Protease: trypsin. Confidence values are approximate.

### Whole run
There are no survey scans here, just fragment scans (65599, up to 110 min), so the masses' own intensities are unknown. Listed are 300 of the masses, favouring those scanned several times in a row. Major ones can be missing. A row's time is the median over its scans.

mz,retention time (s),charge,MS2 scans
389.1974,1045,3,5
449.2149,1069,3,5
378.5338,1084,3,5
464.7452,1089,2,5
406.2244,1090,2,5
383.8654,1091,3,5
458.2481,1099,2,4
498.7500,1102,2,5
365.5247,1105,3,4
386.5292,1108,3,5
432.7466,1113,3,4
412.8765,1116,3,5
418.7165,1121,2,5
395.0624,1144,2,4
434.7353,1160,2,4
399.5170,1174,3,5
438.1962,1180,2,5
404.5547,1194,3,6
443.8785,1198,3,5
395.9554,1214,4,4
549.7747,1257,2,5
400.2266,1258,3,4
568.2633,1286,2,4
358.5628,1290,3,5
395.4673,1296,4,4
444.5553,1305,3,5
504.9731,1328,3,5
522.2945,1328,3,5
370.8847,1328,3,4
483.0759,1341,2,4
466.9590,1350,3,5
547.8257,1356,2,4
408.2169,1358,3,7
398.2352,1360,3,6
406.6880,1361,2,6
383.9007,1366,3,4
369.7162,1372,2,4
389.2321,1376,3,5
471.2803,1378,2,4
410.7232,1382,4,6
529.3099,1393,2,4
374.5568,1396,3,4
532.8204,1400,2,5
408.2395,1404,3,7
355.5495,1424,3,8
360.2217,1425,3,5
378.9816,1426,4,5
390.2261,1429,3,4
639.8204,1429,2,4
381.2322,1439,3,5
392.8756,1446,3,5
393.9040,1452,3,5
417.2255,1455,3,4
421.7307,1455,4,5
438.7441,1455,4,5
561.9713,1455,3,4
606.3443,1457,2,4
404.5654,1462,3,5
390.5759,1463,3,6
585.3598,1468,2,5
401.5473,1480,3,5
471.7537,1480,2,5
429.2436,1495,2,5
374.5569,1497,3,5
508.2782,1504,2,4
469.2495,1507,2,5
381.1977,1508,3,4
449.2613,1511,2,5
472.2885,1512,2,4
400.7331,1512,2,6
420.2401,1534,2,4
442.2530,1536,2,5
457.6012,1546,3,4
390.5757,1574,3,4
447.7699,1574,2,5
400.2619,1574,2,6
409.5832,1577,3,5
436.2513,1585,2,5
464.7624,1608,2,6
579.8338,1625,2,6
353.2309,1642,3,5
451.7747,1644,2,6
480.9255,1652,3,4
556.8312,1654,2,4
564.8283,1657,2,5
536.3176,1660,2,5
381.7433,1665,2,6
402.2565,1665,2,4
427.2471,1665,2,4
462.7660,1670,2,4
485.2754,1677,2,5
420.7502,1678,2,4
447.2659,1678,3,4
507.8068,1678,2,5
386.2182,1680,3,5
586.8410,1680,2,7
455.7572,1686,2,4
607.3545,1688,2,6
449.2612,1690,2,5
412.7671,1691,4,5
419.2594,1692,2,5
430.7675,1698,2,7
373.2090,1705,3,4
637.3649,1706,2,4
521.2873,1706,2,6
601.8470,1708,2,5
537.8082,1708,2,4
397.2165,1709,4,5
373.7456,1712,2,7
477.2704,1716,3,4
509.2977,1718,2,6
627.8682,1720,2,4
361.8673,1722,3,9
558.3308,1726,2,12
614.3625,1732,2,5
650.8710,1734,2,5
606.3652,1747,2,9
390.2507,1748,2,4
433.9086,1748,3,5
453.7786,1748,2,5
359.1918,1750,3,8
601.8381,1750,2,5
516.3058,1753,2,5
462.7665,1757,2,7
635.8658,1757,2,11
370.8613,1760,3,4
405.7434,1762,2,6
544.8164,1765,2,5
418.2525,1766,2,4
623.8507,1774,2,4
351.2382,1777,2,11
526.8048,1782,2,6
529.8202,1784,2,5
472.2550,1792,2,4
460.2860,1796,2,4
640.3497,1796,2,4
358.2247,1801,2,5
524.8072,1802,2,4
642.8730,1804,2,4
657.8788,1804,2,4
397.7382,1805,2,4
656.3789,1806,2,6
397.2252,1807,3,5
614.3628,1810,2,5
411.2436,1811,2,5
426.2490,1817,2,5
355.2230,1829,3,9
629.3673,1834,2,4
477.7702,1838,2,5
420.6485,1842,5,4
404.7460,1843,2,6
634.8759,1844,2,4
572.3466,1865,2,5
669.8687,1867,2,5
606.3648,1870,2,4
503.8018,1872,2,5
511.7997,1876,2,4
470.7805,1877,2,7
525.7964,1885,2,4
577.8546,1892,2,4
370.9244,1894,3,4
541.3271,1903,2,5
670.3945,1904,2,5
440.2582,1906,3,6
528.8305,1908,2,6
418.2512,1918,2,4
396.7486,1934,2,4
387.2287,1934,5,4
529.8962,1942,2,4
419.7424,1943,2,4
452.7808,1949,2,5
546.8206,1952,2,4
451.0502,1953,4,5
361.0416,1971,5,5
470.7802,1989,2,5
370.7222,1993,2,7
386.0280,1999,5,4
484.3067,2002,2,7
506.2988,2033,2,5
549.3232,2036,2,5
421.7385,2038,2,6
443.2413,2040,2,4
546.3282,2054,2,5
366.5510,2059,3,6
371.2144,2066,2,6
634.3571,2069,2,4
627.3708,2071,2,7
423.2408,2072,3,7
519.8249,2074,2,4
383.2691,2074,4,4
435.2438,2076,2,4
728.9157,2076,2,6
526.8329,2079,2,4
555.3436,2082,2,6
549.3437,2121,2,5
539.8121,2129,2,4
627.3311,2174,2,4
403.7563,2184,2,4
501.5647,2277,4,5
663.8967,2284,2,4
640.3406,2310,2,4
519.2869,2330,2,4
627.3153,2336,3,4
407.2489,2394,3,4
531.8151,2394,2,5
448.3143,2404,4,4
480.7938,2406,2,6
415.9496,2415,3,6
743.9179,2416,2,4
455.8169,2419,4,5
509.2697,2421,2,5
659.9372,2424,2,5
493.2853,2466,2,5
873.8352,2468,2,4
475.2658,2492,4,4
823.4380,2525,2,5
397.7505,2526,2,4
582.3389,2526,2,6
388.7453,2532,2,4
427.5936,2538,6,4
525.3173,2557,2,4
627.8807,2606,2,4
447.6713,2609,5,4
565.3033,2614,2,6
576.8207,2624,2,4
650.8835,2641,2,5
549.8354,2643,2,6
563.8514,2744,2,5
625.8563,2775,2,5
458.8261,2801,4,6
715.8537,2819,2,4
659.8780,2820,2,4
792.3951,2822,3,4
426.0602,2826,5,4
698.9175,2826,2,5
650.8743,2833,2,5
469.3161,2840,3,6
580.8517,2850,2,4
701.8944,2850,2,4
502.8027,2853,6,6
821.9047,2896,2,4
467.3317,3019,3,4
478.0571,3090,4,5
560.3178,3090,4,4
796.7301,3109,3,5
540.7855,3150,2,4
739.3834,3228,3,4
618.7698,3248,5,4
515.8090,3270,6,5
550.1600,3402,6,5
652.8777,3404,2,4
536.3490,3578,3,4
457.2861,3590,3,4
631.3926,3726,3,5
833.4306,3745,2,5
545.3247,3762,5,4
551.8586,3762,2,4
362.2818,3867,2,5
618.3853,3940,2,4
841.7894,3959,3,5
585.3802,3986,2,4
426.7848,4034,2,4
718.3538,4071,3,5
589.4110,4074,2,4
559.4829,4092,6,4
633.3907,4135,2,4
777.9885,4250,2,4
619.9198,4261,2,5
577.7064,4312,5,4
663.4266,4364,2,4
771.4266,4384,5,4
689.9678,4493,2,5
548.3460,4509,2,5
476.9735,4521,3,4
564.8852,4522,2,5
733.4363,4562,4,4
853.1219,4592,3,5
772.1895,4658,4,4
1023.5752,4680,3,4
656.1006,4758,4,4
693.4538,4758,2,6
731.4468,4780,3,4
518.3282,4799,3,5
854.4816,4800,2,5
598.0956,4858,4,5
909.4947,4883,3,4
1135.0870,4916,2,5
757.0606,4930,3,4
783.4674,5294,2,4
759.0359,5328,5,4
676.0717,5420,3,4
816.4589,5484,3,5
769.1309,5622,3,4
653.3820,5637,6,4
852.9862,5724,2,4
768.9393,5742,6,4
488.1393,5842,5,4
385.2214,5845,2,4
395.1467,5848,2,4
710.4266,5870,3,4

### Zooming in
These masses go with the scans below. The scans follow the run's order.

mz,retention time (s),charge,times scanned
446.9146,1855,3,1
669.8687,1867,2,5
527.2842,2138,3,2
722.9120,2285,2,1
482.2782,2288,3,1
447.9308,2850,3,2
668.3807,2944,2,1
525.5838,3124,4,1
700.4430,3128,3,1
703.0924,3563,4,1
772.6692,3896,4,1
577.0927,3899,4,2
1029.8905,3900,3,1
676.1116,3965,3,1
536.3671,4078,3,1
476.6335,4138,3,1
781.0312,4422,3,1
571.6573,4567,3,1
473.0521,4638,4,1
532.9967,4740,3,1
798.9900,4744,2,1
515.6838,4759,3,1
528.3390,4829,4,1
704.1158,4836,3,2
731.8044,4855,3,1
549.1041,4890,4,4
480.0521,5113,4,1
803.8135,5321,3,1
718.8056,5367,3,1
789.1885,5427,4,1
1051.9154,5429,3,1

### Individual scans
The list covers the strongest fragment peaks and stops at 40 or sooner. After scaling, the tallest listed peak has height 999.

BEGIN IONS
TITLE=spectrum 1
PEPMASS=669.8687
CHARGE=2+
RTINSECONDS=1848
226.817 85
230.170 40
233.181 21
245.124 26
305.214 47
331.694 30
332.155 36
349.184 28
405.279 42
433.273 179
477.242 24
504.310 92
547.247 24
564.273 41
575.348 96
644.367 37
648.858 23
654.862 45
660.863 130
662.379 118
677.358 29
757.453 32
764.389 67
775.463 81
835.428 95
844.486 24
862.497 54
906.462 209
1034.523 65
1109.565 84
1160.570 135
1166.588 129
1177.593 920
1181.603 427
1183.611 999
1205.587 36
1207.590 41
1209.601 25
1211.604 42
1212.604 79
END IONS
Matched peaks: 349.184 [y3+ +SSR]; 477.242 [y4+ +Q]; 564.273 [y5+ +S]; 677.358 [y6+ +L]; 764.389 [y7+ +S]; 835.428 [y8+ +A]; 906.462 [y9+ +A]; 433.273 [b1+ +[+304.2071]-Q]; 504.310 [b2+ +A]; 575.348 [b3+ +A]; 662.379 [b4+ +S]; 775.463 [b5+ +L]; 862.497 [b6+ +S]; 245.124 [y2-NH3+]; 332.155 [y3-NH3+]; 547.247 [y5-NH3+]; 644.367 [b4-H2O+]; 757.453 [b5-H2O+]; 844.486 [b6-H2O+]; 405.279 [a1+]; 660.863 [precursor-H2O++]; 305.214 [cleaved tag]
Candidate sequences: {"[+304.2071]-QAASLSQSSR": "very high"}

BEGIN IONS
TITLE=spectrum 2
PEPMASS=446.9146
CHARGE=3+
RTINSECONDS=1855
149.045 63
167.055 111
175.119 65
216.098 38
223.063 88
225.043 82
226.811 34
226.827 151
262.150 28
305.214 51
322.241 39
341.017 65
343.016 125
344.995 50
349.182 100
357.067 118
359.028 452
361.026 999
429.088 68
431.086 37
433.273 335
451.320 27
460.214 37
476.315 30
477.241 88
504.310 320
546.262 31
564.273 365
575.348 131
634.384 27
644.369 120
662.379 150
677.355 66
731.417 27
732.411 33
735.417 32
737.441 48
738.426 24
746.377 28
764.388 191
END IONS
The same neutral mass as scan 1, at another charge and at about the same time. Shared peaks include that scan's b2+, b3+, b4+, y3+, y4+, y5+, y6+ and y7+.
Matched peaks: 175.119 [y1+ +R]; 262.150 [y2+ +S]; 349.182 [y3+ +S]; 477.241 [y4+ +Q]; 564.273 [y5+ +S]; 677.355 [y6+ +L]; 764.388 [y7+ +S]; 433.273 [b1+ +[+304.2071]-Q]; 504.310 [b2+ +A]; 575.348 [b3+ +A]; 662.379 [b4+ +S]; 460.214 [y4-NH3+]; 546.262 [y5-H2O+]; 746.377 [y7-H2O+]; 644.369 [b4-H2O+]; 476.315 [a2+]; 634.384 [a4+]; 216.098 [SQ internal]; 305.214 [cleaved tag]
Candidate sequences: {"[+304.2071]-QAASLSQSSR": "very high"}

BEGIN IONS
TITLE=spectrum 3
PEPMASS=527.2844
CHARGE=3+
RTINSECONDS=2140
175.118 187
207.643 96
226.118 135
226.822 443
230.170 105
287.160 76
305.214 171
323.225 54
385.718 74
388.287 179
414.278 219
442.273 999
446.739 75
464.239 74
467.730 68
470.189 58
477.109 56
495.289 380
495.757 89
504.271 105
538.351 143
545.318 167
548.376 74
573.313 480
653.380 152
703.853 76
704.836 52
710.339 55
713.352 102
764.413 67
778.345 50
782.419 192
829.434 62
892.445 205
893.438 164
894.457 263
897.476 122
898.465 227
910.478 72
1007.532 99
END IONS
Matched peaks: 538.351 [y2+ +K[+304.2071]S]; 653.380 [y3+ +D]; 782.419 [y4+ +E]; 910.478 [y5+ +Q]; 1007.532 [y6+ +P]; 504.271 [y6++]; 442.273 [b1+ +[+304.2071]-H]; 573.313 [b2+ +M]; 287.160 [b2++]; 464.239 [b5++ +PQE]; 764.413 [y4-H2O+]; 446.739 [y5-H2O++]; 495.757 [y6-NH3++]; 414.278 [a1+]; 545.318 [a2+]; 226.118 [PQ internal]; 470.189 [PQED internal]; 305.214 [cleaved tag]
Candidate sequences: {"[+304.2071]-HMPQEDK[+304.2071]S": "very high"}

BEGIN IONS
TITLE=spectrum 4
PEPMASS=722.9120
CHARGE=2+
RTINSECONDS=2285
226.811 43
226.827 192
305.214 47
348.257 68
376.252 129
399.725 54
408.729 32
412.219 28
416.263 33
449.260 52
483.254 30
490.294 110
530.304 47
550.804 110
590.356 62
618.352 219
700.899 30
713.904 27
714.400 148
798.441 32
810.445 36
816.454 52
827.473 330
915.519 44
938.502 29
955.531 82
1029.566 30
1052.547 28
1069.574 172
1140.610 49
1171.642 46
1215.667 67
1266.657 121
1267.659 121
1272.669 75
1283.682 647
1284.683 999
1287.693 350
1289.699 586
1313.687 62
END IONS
Matched peaks: 416.263 [y4+]; 530.304 [y5+ +N]; 827.473 [y8+ +PTV]; 955.531 [y9+ +Q]; 1069.574 [y10+ +N]; 376.252 [b1+ +[+304.2071]-A]; 490.294 [b2+ +N]; 618.352 [b3+ +Q]; 816.454 [b5+ +PT]; 915.519 [b6+ +V]; 1029.566 [b7+ +N]; 1171.642 [b9+ +AA]; 810.445 [y8-NH3+]; 938.502 [y9-NH3+]; 1052.547 [y10-NH3+]; 798.441 [b5-H2O+]; 348.257 [a1+]; 590.356 [a3+]; 713.904 [precursor-H2O++]; 714.400 [precursor-NH3++]; 412.219 [PTVN internal]; 483.254 [PTVNA internal]; 305.214 [cleaved tag]
Candidate sequences: {"[+304.2071]-ANQPTVNAAVR": "very high"}

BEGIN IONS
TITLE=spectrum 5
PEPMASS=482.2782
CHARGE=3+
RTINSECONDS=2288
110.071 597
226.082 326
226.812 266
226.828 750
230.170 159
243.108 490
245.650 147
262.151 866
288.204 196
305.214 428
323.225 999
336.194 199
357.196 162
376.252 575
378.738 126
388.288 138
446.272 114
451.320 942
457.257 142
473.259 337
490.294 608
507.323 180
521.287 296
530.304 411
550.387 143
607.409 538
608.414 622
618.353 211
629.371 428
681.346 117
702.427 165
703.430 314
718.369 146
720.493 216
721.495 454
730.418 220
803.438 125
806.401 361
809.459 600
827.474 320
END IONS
The same neutral mass as scan 4, in a different charge state and at about the same time. Shared peaks include that scan's b1+, b2+, b3+, y5+ and y8+.
Matched peaks: 530.304 [y5+]; 629.371 [y6+ +V]; 730.418 [y7+ +T]; 827.474 [y8+ +P]; 376.252 [b1+ +[+304.2071]-A]; 490.294 [b2+ +N]; 618.353 [b3+ +Q]; 357.196 [y7-NH3++]; 809.459 [y8-H2O+]; 305.214 [cleaved tag]
Candidate sequences: {"[+304.2071]-ANQPTVNAAVR": "very high"}

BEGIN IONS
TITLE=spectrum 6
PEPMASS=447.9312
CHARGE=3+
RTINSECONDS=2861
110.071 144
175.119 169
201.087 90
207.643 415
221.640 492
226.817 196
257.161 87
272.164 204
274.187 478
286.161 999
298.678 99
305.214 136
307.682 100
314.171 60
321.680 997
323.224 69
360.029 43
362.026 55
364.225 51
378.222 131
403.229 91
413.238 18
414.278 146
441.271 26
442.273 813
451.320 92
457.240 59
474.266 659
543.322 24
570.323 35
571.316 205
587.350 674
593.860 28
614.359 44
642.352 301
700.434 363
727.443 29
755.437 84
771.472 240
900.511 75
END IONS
Matched peaks: 175.119 [y1+ +R]; 274.187 [y2+ +V]; 403.229 [y3+ +E]; 474.266 [y4+ +A]; 587.350 [y5+ +I]; 700.434 [y6+ +L]; 771.472 [y7+ +A]; 900.511 [y8+ +E]; 442.273 [b1+ +[+304.2071]-H]; 221.640 [b1++]; 571.316 [b2+ +E]; 286.161 [b2++]; 642.352 [b3+ +A]; 321.680 [b3++]; 755.437 [b4+ +L]; 378.222 [b4++]; 257.161 [y2-NH3+]; 457.240 [y4-NH3+]; 570.323 [y5-NH3+]; 414.278 [a1+]; 543.322 [a2+]; 614.359 [a3+]; 727.443 [a4+]; 201.087 [EA internal]; 314.171 [EAL internal]; 413.238 [IAEV internal]; 110.071 [Imm-H]; 305.214 [cleaved tag]
Candidate sequences: {"[+304.2071]-HEALIAEVR": "very high"}

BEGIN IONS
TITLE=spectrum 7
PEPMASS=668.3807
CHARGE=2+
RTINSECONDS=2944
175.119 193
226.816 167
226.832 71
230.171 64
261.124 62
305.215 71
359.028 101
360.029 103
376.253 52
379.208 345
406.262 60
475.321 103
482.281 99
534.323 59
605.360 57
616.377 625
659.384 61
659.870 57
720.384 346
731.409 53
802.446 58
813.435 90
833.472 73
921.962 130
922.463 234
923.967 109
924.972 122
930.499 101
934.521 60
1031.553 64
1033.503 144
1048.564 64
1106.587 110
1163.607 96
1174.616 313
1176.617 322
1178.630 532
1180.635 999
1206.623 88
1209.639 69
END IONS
Matched peaks: 175.119 [y1+ +R]; 616.377 [y5+]; 731.409 [y6+ +D]; 802.446 [y7+ +A]; 930.499 [y8+ +Q]; 406.262 [b1+ +[+304.2071]-T]; 534.323 [b2+ +Q]; 605.360 [b3+ +A]; 720.384 [b4+ +D]; 833.472 [b5+ +L]; 934.521 [b6+ +T]; 1048.564 [b7+ +N]; 659.384 [precursor-H2O++]; 659.870 [precursor-NH3++]; 305.215 [cleaved tag]
Candidate sequences: {"[+304.2071]-TQADLTNLR": "very high"}

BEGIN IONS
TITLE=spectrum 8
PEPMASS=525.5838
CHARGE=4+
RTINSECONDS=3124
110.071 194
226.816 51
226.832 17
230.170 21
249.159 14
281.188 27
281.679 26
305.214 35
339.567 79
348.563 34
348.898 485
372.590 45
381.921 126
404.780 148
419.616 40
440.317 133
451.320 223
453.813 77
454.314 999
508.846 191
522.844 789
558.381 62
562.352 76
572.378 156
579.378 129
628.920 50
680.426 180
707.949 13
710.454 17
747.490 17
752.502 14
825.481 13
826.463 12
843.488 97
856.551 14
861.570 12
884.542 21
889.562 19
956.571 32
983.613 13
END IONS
Matched peaks: 451.320 [y1+ +K[+304.2071]]; 579.378 [y2+ +Q]; 680.426 [y3+ +T]; 843.488 [y4+ +Y]; 956.571 [y5+ +L]; 404.780 [b2++ +[+304.2071]-K[+304.2071]A]; 454.314 [b3++ +V]; 522.844 [b4++ +H]; 348.898 [b4+++]; 572.378 [b5++ +V]; 381.921 [b5+++]; 628.920 [b6++ +L]; 419.616 [b6+++]; 710.454 [b7++ +Y]; 562.352 [y2-NH3+]; 281.679 [y2-NH3++]; 825.481 [y4-H2O+]; 826.463 [y4-NH3+]; 110.071 [Imm-H]; 305.214 [cleaved tag]
Candidate sequences: {"[+304.2071]-K[+304.2071]AVHVLYTQK[+304.2071]": "very high"}

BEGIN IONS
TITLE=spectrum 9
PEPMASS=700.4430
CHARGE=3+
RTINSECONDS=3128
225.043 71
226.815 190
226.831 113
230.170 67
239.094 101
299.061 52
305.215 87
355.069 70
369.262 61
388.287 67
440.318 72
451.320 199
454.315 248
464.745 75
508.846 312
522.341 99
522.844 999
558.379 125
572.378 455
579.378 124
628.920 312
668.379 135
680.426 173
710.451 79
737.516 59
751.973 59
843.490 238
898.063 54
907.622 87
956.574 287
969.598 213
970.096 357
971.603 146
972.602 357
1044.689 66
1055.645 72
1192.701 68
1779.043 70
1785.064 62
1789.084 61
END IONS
Same neutral mass as scan 8, in a different charge state and at about the same time. The peaks in common include that scan's b5++, b6++, b7++, y1+, y2+, y3+, y4+ and y5+.
Matched peaks: 451.320 [y1+ +K[+304.2071]]; 579.378 [y2+ +Q]; 680.426 [y3+ +T]; 843.490 [y4+ +Y]; 956.574 [y5+ +L]; 1055.645 [y6+ +V]; 1192.701 [y7+ +H]; 737.516 [b1+ +[+304.2071]-K[+304.2071]]; 369.262 [b1++]; 907.622 [b3+ +AV]; 454.315 [b3++]; 1044.689 [b4+ +H]; 522.844 [b4++]; 572.378 [b5++ +V]; 628.920 [b6++ +L]; 710.451 [b7++ +Y]; 751.973 [b8-H2O++]; 305.215 [cleaved tag]
Candidate sequences: {"[+304.2071]-K[+304.2071]AVHVLYTQK[+304.2071]": "very high"}

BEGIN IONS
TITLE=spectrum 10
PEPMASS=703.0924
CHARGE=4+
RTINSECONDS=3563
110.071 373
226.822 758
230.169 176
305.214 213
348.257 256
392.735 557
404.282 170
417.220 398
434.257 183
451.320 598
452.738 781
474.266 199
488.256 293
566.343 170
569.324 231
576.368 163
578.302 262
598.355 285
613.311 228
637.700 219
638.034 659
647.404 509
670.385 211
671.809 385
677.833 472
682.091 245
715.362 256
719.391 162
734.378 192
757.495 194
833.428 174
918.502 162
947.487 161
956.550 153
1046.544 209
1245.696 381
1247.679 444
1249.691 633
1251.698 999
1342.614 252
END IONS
Matched peaks: 578.302 [y5+]; 715.362 [y6+ +H]; 1342.614 [y12+]; 671.809 [y12++]; 576.368 [b3+ +[+304.2071]-LAS]; 647.404 [b4+ +A]; 392.735 [b5++ +H]; 474.266 [b6++ +Y]; 613.311 [b8++ +YD]; 677.833 [b9++ +E]; 734.378 [b10++ +L]; 833.428 [b12++ +PT]; 110.071 [Imm-H]; 305.214 [cleaved tag]
Candidate sequences: {"[+304.2071]-LASAHYYDELPTEGNEHGQAFR": "high"}

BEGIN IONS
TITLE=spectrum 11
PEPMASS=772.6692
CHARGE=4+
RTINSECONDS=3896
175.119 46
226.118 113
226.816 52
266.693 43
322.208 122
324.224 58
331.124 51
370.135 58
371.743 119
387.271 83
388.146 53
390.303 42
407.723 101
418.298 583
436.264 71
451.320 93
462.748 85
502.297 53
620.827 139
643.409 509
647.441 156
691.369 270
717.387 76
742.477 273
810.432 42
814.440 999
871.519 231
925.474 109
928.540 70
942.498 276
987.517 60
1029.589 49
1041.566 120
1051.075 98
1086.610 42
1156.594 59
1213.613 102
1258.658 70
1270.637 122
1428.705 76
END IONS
Matched peaks: 451.320 [y1+ +K[+304.2071]]; 647.441 [y3+ +PV]; 324.224 [y3++]; 810.432 [y12++]; 1051.075 [y17++]; 691.369 [b4+]; 987.517 [b7+ +PQA]; 502.297 [b2-H2O+]
Candidate sequences: {"[+304.2071]-NTGNPQAPGTLIGASRDEDELPVK[+304.2071]": "high"}

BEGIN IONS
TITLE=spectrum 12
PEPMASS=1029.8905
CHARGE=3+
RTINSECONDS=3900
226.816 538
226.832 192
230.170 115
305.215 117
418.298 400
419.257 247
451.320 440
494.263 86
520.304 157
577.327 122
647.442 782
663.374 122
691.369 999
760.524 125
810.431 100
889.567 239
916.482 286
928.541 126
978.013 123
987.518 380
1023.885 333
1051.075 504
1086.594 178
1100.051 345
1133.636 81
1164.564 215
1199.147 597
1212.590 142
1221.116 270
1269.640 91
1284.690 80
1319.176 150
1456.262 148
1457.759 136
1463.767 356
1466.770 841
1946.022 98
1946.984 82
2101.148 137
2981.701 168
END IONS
The same neutral mass as scan 11, at another charge and at about the same time. Recurring here: scan 11's b4+, b7+, y1+, y3+, y12++ and y17++.
Matched peaks: 451.320 [y1+ +K[+304.2071]]; 647.442 [y3+ +PV]; 760.524 [y4+ +L]; 889.567 [y5+ +E]; 1133.636 [y7+ +ED]; 810.431 [y12++]; 2101.148 [y17+]; 1051.075 [y17++]; 1086.594 [y18++ +A]; 1199.147 [y20++ +PQ]; 1284.690 [y22++ +GN]; 419.257 [b1+ +[+304.2071]-N]; 520.304 [b2+ +T]; 577.327 [b3+ +G]; 691.369 [b4+ +N]; 916.482 [b6+ +PQ]; 987.518 [b7+ +A]; 978.013 [b17++]; 1100.051 [b19++ +ED]; 1164.564 [b20++ +E]; 1221.116 [b21++ +L]; 1269.640 [b22++ +P]; 1319.176 [b23++ +V]; 1212.590 [b21-NH3++]; 663.374 [a4+]; 1023.885 [precursor-H2O+++]; 305.215 [cleaved tag]
Candidate sequences: {"[+304.2071]-NTGNPQAPGTLIGASRDEDELPVK[+304.2071]": "very high"}

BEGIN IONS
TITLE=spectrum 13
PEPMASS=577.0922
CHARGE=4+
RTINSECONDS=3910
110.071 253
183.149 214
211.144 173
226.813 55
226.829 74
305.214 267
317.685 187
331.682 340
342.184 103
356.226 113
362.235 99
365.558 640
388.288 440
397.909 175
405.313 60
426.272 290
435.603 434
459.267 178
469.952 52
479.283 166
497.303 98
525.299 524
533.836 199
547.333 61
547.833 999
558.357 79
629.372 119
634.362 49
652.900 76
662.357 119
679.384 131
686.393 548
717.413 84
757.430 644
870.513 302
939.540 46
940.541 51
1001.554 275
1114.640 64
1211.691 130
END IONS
Matched peaks: 459.267 [y4+]; 629.372 [y6+ +GI]; 686.393 [y7+ +G]; 757.430 [y8+ +A]; 870.513 [y9+ +L]; 1001.554 [y10+ +M]; 1114.640 [y11+ +I]; 1211.691 [y12+ +P]; 362.235 [b1+ +[+304.2071]-G]; 525.299 [b2+ +Y]; 662.357 [b3+ +H]; 331.682 [b3++]; 547.833 [b4++ +K[+304.2071]]; 365.558 [b4+++]; 397.909 [b5+++ +P]; 652.900 [b6++ +I]; 435.603 [b6+++]; 479.283 [b7+++ +M]; 497.303 [a2+]; 634.362 [a3+]; 183.149 [PI-CO internal]; 211.144 [PI internal]; 342.184 [PIM internal]; 110.071 [Imm-H]; 305.214 [cleaved tag]
Candidate sequences: {"[+304.2071]-GYHK[+304.2071]PIMLAGGIGNIR": "very high"}

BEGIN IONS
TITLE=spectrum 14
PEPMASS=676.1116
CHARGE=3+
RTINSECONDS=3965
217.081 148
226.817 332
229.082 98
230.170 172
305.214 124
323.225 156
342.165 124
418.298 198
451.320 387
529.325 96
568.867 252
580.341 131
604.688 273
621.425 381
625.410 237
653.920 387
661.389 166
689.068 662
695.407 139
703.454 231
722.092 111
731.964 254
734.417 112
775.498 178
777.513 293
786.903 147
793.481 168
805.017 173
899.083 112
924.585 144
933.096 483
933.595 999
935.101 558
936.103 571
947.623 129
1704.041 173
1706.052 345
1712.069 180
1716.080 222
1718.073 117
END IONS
Matched peaks: 451.320 [y1+ +K[+304.2071]]; 621.425 [y3+ +GL]; 777.513 [y5+ +GV]; 947.623 [y7+ +GL]; 805.017 [y10++ +K[+304.2071]TQ]; 418.298 [b1+ +[+304.2071]-I]; 568.867 [b5++]; 625.410 [b6++ +L]; 653.920 [b7++ +G]; 703.454 [b8++ +V]; 731.964 [b9++ +G]; 305.214 [cleaved tag]
Candidate sequences: {"[+304.2071]-IK[+304.2071]TQGLGVGLK[+304.2071]": "moderate", "[+304.2071]-LK[+304.2071]TQGLGVGLK[+304.2071]": "very low"}

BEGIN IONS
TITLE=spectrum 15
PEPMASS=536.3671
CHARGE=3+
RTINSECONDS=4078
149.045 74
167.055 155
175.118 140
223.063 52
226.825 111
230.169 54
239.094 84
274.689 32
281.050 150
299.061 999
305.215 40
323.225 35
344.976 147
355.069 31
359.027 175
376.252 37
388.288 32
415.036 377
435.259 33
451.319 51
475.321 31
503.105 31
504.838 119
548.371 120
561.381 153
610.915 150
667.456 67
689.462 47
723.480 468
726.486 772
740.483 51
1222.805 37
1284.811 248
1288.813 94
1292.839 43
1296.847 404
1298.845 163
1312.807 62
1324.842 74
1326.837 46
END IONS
Matched peaks: 175.118 [y1+ +R]; 376.252 [b1+ +[+304.2071]-A]; 475.321 [b2+ +V]; 504.838 [b4++ +TK[+304.2071]]; 561.381 [b5++ +L]; 610.915 [b6++ +V]; 667.456 [b7++ +L]; 548.371 [a3+]; 305.215 [cleaved tag]
Candidate sequences: {"[+304.2071]-AVTK[+304.2071]LVLVR": "high"}

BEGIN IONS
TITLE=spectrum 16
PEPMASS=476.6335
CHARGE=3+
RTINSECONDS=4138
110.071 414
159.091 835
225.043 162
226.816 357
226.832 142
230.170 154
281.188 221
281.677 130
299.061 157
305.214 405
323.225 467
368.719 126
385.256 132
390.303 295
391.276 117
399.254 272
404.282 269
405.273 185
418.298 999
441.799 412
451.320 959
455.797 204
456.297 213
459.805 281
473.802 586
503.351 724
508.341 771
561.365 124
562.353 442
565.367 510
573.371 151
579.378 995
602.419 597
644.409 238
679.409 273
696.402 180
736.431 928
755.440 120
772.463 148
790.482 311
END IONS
Matched peaks: 451.320 [y1+ +K[+304.2071]]; 579.378 [y2+ +Q]; 418.298 [b1+ +[+304.2071]-I]; 565.367 [b2+ +F]; 679.409 [b3+ +N]; 736.431 [b4+ +G]; 561.365 [y2-H2O+]; 562.353 [y2-NH3+]; 281.677 [y2-NH3++]; 390.303 [a1+]; 305.214 [cleaved tag]
Candidate sequences: {"[+304.2071]-IFNGIQK[+304.2071]": "very high"}

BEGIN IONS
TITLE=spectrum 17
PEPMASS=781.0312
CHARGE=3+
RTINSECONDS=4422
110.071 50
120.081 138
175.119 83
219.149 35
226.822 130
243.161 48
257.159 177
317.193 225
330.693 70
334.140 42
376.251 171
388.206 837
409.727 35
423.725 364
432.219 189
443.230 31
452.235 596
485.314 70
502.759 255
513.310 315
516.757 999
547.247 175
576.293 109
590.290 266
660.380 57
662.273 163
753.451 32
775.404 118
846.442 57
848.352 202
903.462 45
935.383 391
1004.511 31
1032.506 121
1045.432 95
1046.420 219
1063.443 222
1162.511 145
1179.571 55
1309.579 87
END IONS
Matched peaks: 175.119 [y1+ +R]; 317.193 [y3+ +AA]; 432.219 [y4+ +D]; 547.247 [y5+ +D]; 662.273 [y6+ +D]; 848.352 [y7+ +W]; 935.383 [y8+ +S]; 1063.443 [y9+ +Q]; 1162.511 [y10+ +V]; 1309.579 [y11+ +F]; 376.251 [b1+ +[+304.2071]-A]; 513.310 [b2+ +H]; 257.159 [b2++]; 660.380 [b3+ +F]; 330.693 [b3++]; 775.404 [b4+ +D]; 388.206 [b4++]; 846.442 [b5+ +A]; 423.725 [b5++]; 903.462 [b6+ +G]; 452.235 [b6++]; 1032.506 [b7+ +E]; 516.757 [b7++]; 1179.571 [b8+ +F]; 590.290 [b8++]; 1045.432 [y9-H2O+]; 1046.420 [y9-NH3+]; 443.230 [b6-H2O++]; 485.314 [a2+]; 1004.511 [a7+]; 334.140 [FDA internal]; 110.071 [Imm-H]; 120.081 [Imm-F]
Candidate sequences: {"[+304.2071]-AHFDAGEFVQSWDDDAAR": "very high"}

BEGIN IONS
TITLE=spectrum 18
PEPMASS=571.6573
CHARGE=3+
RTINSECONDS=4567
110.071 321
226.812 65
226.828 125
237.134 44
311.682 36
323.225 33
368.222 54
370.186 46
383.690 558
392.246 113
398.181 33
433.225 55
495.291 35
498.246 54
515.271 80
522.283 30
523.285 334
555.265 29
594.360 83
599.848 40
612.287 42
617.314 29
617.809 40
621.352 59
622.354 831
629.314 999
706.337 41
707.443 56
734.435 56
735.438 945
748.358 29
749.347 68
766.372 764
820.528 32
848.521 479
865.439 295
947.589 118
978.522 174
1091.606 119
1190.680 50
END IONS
Matched peaks: 515.271 [y4+]; 629.314 [y6+ +GG]; 766.372 [y7+ +H]; 383.690 [y7++]; 865.439 [y8+ +V]; 433.225 [y8++]; 978.522 [y9+ +L]; 1091.606 [y10+ +L]; 1190.680 [y11+ +V]; 392.246 [b1+ +[+304.2071]-S]; 523.285 [b2+ +M]; 622.354 [b3+ +V]; 735.438 [b4+ +L]; 848.521 [b5+ +L]; 947.589 [b6+ +V]; 599.848 [b9++ +HGG]; 498.246 [y4-NH3+]; 555.265 [y5-NH3+]; 612.287 [y6-NH3+]; 749.347 [y7-NH3+]; 495.291 [a2+]; 594.360 [a3+]; 707.443 [a4+]; 820.528 [a5+]; 237.134 [VH internal]; 398.181 [GGPW internal]; 110.071 [Imm-H]
Candidate sequences: {"[+304.2071]-SMVLLVHGGPWGR": "very high"}

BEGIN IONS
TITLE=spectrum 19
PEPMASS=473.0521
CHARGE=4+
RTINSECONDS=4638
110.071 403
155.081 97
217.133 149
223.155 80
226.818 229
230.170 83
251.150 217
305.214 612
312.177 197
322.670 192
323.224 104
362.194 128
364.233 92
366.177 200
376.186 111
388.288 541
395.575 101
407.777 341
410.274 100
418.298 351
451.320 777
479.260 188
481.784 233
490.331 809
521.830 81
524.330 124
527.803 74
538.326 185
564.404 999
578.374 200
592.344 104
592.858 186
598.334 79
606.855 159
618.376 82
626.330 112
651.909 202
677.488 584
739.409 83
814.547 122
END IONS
Matched peaks: 451.320 [y1+ +K[+304.2071]]; 564.404 [y2+ +L]; 677.488 [y3+ +L]; 814.547 [y4+ +H]; 407.777 [y4++]; 521.830 [y6++ +DL]; 578.374 [y7++ +I]; 651.909 [y8++ +F]; 490.331 [b2+ +K[+304.2071]G]; 481.784 [b6++]; 538.326 [b7++ +L]; 606.855 [b8++ +H]; 155.081 [GP internal]; 223.155 [LH-CO internal]; 251.150 [LH internal]; 364.233 [LHL internal]; 366.177 [DLH internal]; 376.186 [FID internal]; 479.260 [IDLH internal]; 110.071 [Imm-H]; 305.214 [cleaved tag]
Candidate sequences: {"K[+304.2071]GPFIDLHLLK[+304.2071]": "high", "[+304.2071]-KGPFIDLHLLK[+304.2071]": "very low"}

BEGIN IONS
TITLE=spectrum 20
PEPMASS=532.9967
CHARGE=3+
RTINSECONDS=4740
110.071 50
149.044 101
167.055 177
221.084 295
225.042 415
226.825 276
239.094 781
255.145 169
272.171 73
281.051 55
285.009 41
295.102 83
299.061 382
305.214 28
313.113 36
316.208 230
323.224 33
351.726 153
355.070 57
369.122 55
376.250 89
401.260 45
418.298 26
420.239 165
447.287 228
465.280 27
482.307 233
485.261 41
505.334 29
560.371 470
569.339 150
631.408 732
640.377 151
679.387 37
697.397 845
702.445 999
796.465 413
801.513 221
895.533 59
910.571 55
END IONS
Matched peaks: 272.171 [y2+ +PR]; 482.307 [y4+ +PL]; 569.339 [y5+ +S]; 640.377 [y6+ +A]; 697.397 [y7+ +G]; 796.465 [y8+ +V]; 895.533 [y9+ +V]; 376.250 [b1+ +[+304.2071]-A]; 447.287 [b2+ +A]; 560.371 [b3+ +L]; 631.408 [b4+ +A]; 702.445 [b5+ +A]; 801.513 [b6+ +V]; 255.145 [y2-NH3+]; 465.280 [y4-NH3+]; 679.387 [y7-H2O+]; 305.214 [cleaved tag]
Candidate sequences: {"[+304.2071]-AALAAVVGASPLPR": "very high"}

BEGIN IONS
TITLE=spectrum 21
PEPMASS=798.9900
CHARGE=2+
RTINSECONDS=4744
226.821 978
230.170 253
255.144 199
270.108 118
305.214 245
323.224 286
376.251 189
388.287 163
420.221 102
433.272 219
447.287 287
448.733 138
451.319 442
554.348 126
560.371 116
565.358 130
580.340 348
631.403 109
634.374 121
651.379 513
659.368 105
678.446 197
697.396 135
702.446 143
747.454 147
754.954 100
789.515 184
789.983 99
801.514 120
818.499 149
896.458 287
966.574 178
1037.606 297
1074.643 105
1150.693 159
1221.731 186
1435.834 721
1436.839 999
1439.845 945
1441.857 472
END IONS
Same neutral mass as scan 20, in a different charge state and at about the same time. Recurring here: scan 20's b1+, b2+, b3+, b4+, b5+, b6+ and y7+.
Matched peaks: 697.396 [y7+]; 966.574 [y10+ +AVV]; 1037.606 [y11+ +A]; 1150.693 [y12+ +L]; 1221.731 [y13+ +A]; 376.251 [b1+ +[+304.2071]-A]; 447.287 [b2+ +A]; 560.371 [b3+ +L]; 631.403 [b4+ +A]; 702.446 [b5+ +A]; 801.514 [b6+ +V]; 255.144 [y2-NH3+]; 789.983 [precursor-H2O++]; 305.214 [cleaved tag]
Candidate sequences: {"[+304.2071]-AALAAVVGASPLPR": "very high"}

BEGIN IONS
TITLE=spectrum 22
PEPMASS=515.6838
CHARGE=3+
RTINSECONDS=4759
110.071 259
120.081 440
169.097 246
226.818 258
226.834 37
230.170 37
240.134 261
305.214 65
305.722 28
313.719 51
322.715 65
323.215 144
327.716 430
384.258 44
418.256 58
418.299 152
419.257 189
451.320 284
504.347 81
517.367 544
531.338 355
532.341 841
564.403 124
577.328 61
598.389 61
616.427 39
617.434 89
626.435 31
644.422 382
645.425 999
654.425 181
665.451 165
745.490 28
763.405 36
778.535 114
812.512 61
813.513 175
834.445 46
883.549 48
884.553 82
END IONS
Matched peaks: 451.320 [y1+ +K[+304.2071]]; 564.403 [y2+ +L]; 665.451 [y3+ +T]; 778.535 [y4+ +L]; 418.299 [b1+ +[+304.2071]-L]; 517.367 [b2+ +V]; 654.425 [b3+ +H]; 327.716 [b3++]; 384.258 [b4++ +I]; 626.435 [a3+]; 110.071 [Imm-H]; 305.214 [cleaved tag]
Candidate sequences: {"[+304.2071]-LVHILTLK[+304.2071]": "very high"}

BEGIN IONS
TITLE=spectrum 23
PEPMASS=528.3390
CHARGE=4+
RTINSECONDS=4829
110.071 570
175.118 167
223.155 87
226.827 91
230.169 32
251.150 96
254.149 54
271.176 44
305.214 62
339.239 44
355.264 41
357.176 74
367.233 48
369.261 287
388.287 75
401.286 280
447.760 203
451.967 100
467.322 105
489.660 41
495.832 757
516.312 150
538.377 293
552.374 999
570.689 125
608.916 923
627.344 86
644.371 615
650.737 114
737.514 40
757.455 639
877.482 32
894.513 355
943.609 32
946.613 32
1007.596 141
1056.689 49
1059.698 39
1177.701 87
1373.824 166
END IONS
Matched peaks: 175.118 [y1+ +R]; 401.286 [y3+ +LL]; 516.312 [y4+ +D]; 644.371 [y5+ +Q]; 757.455 [y6+ +I]; 894.513 [y7+ +H]; 447.760 [y7++]; 1007.596 [y8+ +L]; 1177.701 [y10+ +GI]; 1373.824 [y12+ +PV]; 737.514 [b1+ +[+304.2071]-K[+304.2071]]; 369.261 [b1++]; 467.322 [b3++ +PV]; 495.832 [b4++ +G]; 552.374 [b5++ +I]; 608.916 [b6++ +L]; 451.967 [b7+++ +H]; 489.660 [b8+++ +I]; 570.689 [b10+++ +QD]; 271.176 [y2-NH3+]; 627.344 [y5-NH3+]; 877.482 [y7-NH3+]; 223.155 [LH-CO internal]; 251.150 [LH internal]; 254.149 [PVG internal]; 357.176 [IQD internal]; 367.233 [PVGI internal]; 110.071 [Imm-H]; 305.214 [cleaved tag]
Candidate sequences: {"[+304.2071]-K[+304.2071]PVGILHIQDLLR": "very high"}

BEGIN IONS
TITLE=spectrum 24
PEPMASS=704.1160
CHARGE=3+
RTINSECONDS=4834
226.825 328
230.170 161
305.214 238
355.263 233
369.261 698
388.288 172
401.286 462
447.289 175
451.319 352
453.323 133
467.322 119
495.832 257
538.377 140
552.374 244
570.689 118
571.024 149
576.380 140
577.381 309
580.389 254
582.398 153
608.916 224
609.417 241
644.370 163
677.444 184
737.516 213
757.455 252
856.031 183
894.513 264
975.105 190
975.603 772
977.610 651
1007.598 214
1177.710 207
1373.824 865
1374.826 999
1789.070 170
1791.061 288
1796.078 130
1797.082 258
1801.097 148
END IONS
Same neutral mass as scan 23, at another charge and at about the same time. Shared peaks include scan 23's b6++, y3+, y5+, y6+, y7+, y8+, y10+ and y12+.
Matched peaks: 401.286 [y3+ +LLR]; 644.370 [y5+ +QD]; 757.455 [y6+ +I]; 894.513 [y7+ +H]; 1007.598 [y8+ +L]; 1177.710 [y10+ +GI]; 1373.824 [y12+ +PV]; 737.516 [b1+ +[+304.2071]-K[+304.2071]]; 369.261 [b1++]; 467.322 [b3++ +PV]; 495.832 [b4++ +G]; 552.374 [b5++ +I]; 608.916 [b6++ +L]; 677.444 [b7++ +H]; 305.214 [cleaved tag]; 609.417 [b6++ isotope]; 1374.826 [y12+ isotope]
Candidate sequences: {"[+304.2071]-K[+304.2071]PVGILHIQDLLR": "very high"}

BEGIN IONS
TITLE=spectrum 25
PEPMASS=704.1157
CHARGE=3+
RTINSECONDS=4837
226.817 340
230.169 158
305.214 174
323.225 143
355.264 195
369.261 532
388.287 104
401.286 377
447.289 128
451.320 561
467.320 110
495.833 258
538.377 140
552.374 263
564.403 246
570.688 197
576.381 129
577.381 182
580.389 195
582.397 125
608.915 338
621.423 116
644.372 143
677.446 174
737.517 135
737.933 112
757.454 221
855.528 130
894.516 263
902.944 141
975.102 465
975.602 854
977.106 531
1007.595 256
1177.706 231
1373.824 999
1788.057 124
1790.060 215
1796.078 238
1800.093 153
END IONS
The same precursor as scan 24 and at about the same time. Recurring here: that scan's b7++, y3+, y5+, y6+, y7+, y8+, y10+ and y12+.
Matched peaks: 401.286 [y3+ +LLR]; 644.372 [y5+ +QD]; 757.454 [y6+ +I]; 894.516 [y7+ +H]; 1007.595 [y8+ +L]; 1177.706 [y10+ +GI]; 1373.824 [y12+ +PV]; 737.517 [b1+ +[+304.2071]-K[+304.2071]]; 369.261 [b1++]; 467.320 [b3++ +PV]; 495.833 [b4++ +G]; 552.374 [b5++ +I]; 608.915 [b6++ +L]; 677.446 [b7++ +H]; 855.528 [b10++ +IQD]; 305.214 [cleaved tag]
Candidate sequences: {"[+304.2071]-K[+304.2071]PVGILHIQDLLR": "very high"}

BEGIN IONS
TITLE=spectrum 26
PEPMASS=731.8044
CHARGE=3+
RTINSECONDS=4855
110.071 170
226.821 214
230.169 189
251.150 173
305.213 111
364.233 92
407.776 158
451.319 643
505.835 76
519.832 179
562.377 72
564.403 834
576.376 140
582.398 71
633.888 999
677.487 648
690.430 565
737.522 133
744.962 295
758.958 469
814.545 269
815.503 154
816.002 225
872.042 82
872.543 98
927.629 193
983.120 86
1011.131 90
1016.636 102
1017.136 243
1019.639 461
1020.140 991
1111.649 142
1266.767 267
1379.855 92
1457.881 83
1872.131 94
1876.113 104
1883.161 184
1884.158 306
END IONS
Relative to scan 19, this peptide measures about 304.21 Da heavier. Recurring here: scan 19's y1+, y2+, y3+, y4+ and y4++. Moved by the same mass, divided by the ion's charge: that scan's b6++ to 633.888, b7++ to 690.430, b8++ to 758.958.
Matched peaks: 451.319 [y1+ +K[+304.2071]]; 564.403 [y2+ +L]; 677.487 [y3+ +L]; 814.545 [y4+ +H]; 407.776 [y4++]; 927.629 [y5+ +L]; 737.522 [b1+ +[+304.2071]-K[+304.2071]]; 519.832 [b4++ +GPF]; 576.376 [b5++ +I]; 1266.767 [b6+ +D]; 633.888 [b6++]; 1379.855 [b7+ +L]; 690.430 [b7++]; 758.958 [b8++ +H]; 815.503 [b9++ +L]; 872.042 [b10++ +L]; 251.150 [LH internal]; 364.233 [LHL internal]; 110.071 [Imm-H]; 305.213 [cleaved tag]; 816.002 [b9++ isotope]; 872.543 [b10++ isotope]
Candidate sequences: {"[+304.2071]-K[+304.2071]GPFIDLHLLK[+304.2071]": "very high"}

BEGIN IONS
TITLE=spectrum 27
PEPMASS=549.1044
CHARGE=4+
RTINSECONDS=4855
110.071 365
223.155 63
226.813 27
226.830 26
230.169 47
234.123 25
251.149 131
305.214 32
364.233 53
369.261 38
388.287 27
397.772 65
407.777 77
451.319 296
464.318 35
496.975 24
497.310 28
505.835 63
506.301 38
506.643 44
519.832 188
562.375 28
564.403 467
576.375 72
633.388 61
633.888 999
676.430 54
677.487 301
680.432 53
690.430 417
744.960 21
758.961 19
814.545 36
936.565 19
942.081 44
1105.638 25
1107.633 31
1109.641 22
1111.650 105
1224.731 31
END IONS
Same neutral mass as scan 26, at another charge and at about the same time. Shared peaks include scan 26's b6++, b7++, b8++, y1+, y2+, y3+, y4+ and y4++.
Matched peaks: 451.319 [y1+ +K[+304.2071]]; 564.403 [y2+ +L]; 677.487 [y3+ +L]; 814.545 [y4+ +H]; 407.777 [y4++]; 464.318 [y5++ +L]; 369.261 [b1++ +[+304.2071]-K[+304.2071]]; 397.772 [b2++ +G]; 519.832 [b4++ +PF]; 576.375 [b5++ +I]; 633.888 [b6++ +D]; 690.430 [b7++ +L]; 758.961 [b8++ +H]; 223.155 [LH-CO internal]; 251.149 [LH internal]; 364.233 [LHL internal]; 110.071 [Imm-H]; 305.214 [cleaved tag]
Candidate sequences: {"[+304.2071]-K[+304.2071]GPFIDLHLLK[+304.2071]": "very high"}

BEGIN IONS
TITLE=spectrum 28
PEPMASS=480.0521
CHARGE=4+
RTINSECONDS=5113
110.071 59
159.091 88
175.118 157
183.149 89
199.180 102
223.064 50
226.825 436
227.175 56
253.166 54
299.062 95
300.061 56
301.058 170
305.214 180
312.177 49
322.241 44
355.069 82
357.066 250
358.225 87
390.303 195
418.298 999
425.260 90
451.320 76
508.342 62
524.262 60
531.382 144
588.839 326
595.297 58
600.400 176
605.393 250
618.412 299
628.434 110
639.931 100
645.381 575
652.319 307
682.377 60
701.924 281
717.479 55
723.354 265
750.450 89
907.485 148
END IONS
Matched peaks: 175.118 [y1+ +R]; 312.177 [y2+ +H]; 425.260 [y3+ +L]; 682.377 [y5+ +AW]; 907.485 [y7+ +PQ]; 588.839 [y9++ +LR]; 645.381 [y10++ +I]; 701.924 [y11++ +L]; 750.450 [y12++ +P]; 418.298 [b1+ +[+304.2071]-I]; 628.434 [b3+ +PL]; 618.412 [b8++]; 390.303 [a1+]; 199.180 [LI-CO internal]; 227.175 [LI internal]; 110.071 [Imm-H]; 159.091 [Imm-W]; 305.214 [cleaved tag]
Candidate sequences: {"[+304.2071]-IPLILRPQAWLHR": "very high"}

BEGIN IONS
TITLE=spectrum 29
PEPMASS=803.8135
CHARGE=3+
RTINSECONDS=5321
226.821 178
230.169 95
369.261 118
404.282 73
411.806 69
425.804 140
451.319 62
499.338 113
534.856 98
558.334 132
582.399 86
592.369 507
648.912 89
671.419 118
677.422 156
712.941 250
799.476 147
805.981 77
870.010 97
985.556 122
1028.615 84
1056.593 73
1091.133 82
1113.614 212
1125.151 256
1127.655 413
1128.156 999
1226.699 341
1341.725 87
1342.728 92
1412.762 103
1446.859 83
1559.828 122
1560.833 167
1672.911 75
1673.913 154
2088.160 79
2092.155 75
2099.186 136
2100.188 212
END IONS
Matched peaks: 558.334 [y5+]; 671.419 [y6+ +I]; 799.476 [y7+ +Q]; 985.556 [y8+ +W]; 1056.593 [y9+ +A]; 1113.614 [y10+ +G]; 1226.699 [y11+ +L]; 1341.725 [y12+ +D]; 1412.762 [y13+ +A]; 1559.828 [y14+ +F]; 1672.911 [y15+ +I]; 369.261 [b1++ +[+304.2071]-K[+304.2071]]; 425.804 [b2++ +I]; 499.338 [b3++ +F]; 534.856 [b4++ +A]; 592.369 [b5++ +D]; 648.912 [b6++ +L]; 677.422 [b7++ +G]; 712.941 [b8++ +A]; 805.981 [b9++ +W]; 870.010 [b10++ +Q]; 1342.728 [y12+ isotope]; 1560.833 [y14+ isotope]
Candidate sequences: {"[+304.2071]-K[+304.2071]IFADLGAWQIAQLAR": "very high"}

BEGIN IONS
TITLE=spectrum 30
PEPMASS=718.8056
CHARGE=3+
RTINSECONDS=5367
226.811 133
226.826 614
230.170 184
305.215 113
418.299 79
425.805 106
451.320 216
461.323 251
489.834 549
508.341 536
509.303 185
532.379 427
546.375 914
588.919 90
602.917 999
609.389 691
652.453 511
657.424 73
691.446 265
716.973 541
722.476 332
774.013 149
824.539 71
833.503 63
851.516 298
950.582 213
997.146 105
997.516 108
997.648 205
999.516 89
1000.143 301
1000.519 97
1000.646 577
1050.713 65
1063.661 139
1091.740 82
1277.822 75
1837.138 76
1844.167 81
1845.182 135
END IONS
Matched peaks: 451.320 [y1+ +K[+304.2071]]; 508.341 [y2+ +G]; 609.389 [y3+ +T]; 722.476 [y4+ +L]; 851.516 [y5+ +E]; 950.582 [y6+ +V]; 1063.661 [y7+ +L]; 425.805 [b2++ +[+304.2071]-K[+304.2071]L]; 461.323 [b3++ +A]; 489.834 [b4++ +G]; 1091.740 [b5+ +I]; 546.375 [b5++]; 602.917 [b6++ +L]; 652.453 [b7++ +V]; 716.973 [b8++ +E]; 833.503 [y5-H2O+]; 305.215 [cleaved tag]
Candidate sequences: {"[+304.2071]-K[+304.2071]LAGILVELTGK[+304.2071]": "very high"}

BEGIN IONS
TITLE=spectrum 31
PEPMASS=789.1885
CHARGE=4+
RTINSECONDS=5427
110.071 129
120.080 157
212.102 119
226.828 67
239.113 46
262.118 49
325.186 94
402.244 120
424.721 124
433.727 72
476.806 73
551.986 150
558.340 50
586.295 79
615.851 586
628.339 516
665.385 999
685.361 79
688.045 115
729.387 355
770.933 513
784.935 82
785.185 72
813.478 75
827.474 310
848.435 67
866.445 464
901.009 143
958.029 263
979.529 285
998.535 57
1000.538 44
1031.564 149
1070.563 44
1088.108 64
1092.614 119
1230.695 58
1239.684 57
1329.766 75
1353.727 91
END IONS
Matched peaks: 402.244 [y4+]; 628.339 [y6+ +PE]; 729.387 [y7+ +T]; 866.445 [y8+ +H]; 433.727 [y8++]; 979.529 [y9+ +L]; 1092.614 [y10+ +L]; 1239.684 [y11+ +F]; 1353.727 [y12+ +N]; 476.806 [b3++ +[+304.2071]-SQK[+304.2071]]; 558.340 [b4++ +Y]; 1230.695 [b5+ +D]; 615.851 [b5++]; 1329.766 [b6+ +V]; 665.385 [b6++]; 770.933 [b8++ +PN]; 827.474 [b9++ +L]; 901.009 [b10++ +F]; 958.029 [b11++ +N]; 1031.564 [b12++ +F]; 1088.108 [b13++ +L]; 848.435 [y8-H2O+]; 424.721 [y8-H2O++]; 784.935 [precursor-NH3++++]; 212.102 [PN internal]; 239.113 [HT internal]; 262.118 [FN internal]; 325.186 [PNL internal]; 586.295 [PNLFN internal]; 110.071 [Imm-H]; 120.080 [Imm-F]; 785.185 [precursor-NH3++++ isotope]
Candidate sequences: {"[+304.2071]-SQK[+304.2071]YDVPNLFNFLLHTPEGGLR": "very high"}

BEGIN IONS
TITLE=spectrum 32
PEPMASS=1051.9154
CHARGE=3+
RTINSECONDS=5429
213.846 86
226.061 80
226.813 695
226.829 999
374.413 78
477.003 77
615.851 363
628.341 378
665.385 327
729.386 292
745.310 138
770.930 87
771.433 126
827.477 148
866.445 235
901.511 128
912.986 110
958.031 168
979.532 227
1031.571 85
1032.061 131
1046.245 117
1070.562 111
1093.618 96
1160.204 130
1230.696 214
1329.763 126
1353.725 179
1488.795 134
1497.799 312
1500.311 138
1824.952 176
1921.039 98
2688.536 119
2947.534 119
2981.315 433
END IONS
The same neutral mass as scan 31, at another charge and at about the same time. Recurring here: scan 31's b9++, b11++, b12++, y6+, y7+, y8+, y9+ and y12+.
Matched peaks: 628.341 [y6+]; 729.386 [y7+ +T]; 866.445 [y8+ +H]; 979.532 [y9+ +L]; 1353.725 [y12+ +NFL]; 912.986 [y16++]; 1230.696 [b5+]; 615.851 [b5++]; 1329.763 [b6+ +V]; 665.385 [b6++]; 770.930 [b8++ +PN]; 827.477 [b9++ +L]; 958.031 [b11++ +FN]; 1031.571 [b12++ +F]; 1046.245 [precursor-NH3+++]; 771.433 [b8++ isotope]
Candidate sequences: {"[+304.2071]-SQK[+304.2071]YDVPNLFNFLLHTPEGGLR": "very high"}

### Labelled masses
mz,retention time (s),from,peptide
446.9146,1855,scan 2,[+304.2071]-QAASLSQSSR
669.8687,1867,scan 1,[+304.2071]-QAASLSQSSR
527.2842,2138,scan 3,[+304.2071]-HMPQEDK[+304.2071]S
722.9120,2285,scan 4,[+304.2071]-ANQPTVNAAVR
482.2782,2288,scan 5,[+304.2071]-ANQPTVNAAVR
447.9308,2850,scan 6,[+304.2071]-HEALIAEVR
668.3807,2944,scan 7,[+304.2071]-TQADLTNLR
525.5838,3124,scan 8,[+304.2071]-K[+304.2071]AVHVLYTQK[+304.2071]
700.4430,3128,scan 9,[+304.2071]-K[+304.2071]AVHVLYTQK[+304.2071]
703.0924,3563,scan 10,[+304.2071]-LASAHYYDELPTEGNEHGQAFR
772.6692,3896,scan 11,[+304.2071]-NTGNPQAPGTLIGASRDEDELPVK[+304.2071]
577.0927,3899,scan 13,[+304.2071]-GYHK[+304.2071]PIMLAGGIGNIR
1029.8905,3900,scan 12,[+304.2071]-NTGNPQAPGTLIGASRDEDELPVK[+304.2071]
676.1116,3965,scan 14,[+304.2071]-IK[+304.2071]TQGLGVGLK[+304.2071] (I or L uncertain)
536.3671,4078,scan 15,[+304.2071]-AVTK[+304.2071]LVLVR
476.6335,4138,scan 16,[+304.2071]-IFNGIQK[+304.2071]
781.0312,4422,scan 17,[+304.2071]-AHFDAGEFVQSWDDDAAR
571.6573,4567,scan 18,[+304.2071]-SMVLLVHGGPWGR
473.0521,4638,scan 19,K[+304.2071]GPFIDLHLLK[+304.2071] (site uncertain)
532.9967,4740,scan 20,[+304.2071]-AALAAVVGASPLPR
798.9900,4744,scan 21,[+304.2071]-AALAAVVGASPLPR
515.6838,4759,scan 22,[+304.2071]-LVHILTLK[+304.2071]
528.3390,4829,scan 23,[+304.2071]-K[+304.2071]PVGILHIQDLLR
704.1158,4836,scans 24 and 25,[+304.2071]-K[+304.2071]PVGILHIQDLLR
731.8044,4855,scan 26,[+304.2071]-K[+304.2071]GPFIDLHLLK[+304.2071]
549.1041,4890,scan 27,[+304.2071]-K[+304.2071]GPFIDLHLLK[+304.2071]
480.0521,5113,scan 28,[+304.2071]-IPLILRPQAWLHR
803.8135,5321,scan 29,[+304.2071]-K[+304.2071]IFADLGAWQIAQLAR
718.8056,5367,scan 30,[+304.2071]-K[+304.2071]LAGILVELTGK[+304.2071]
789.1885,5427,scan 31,[+304.2071]-SQK[+304.2071]YDVPNLFNFLLHTPEGGLR
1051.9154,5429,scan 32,[+304.2071]-SQK[+304.2071]YDVPNLFNFLLHTPEGGLR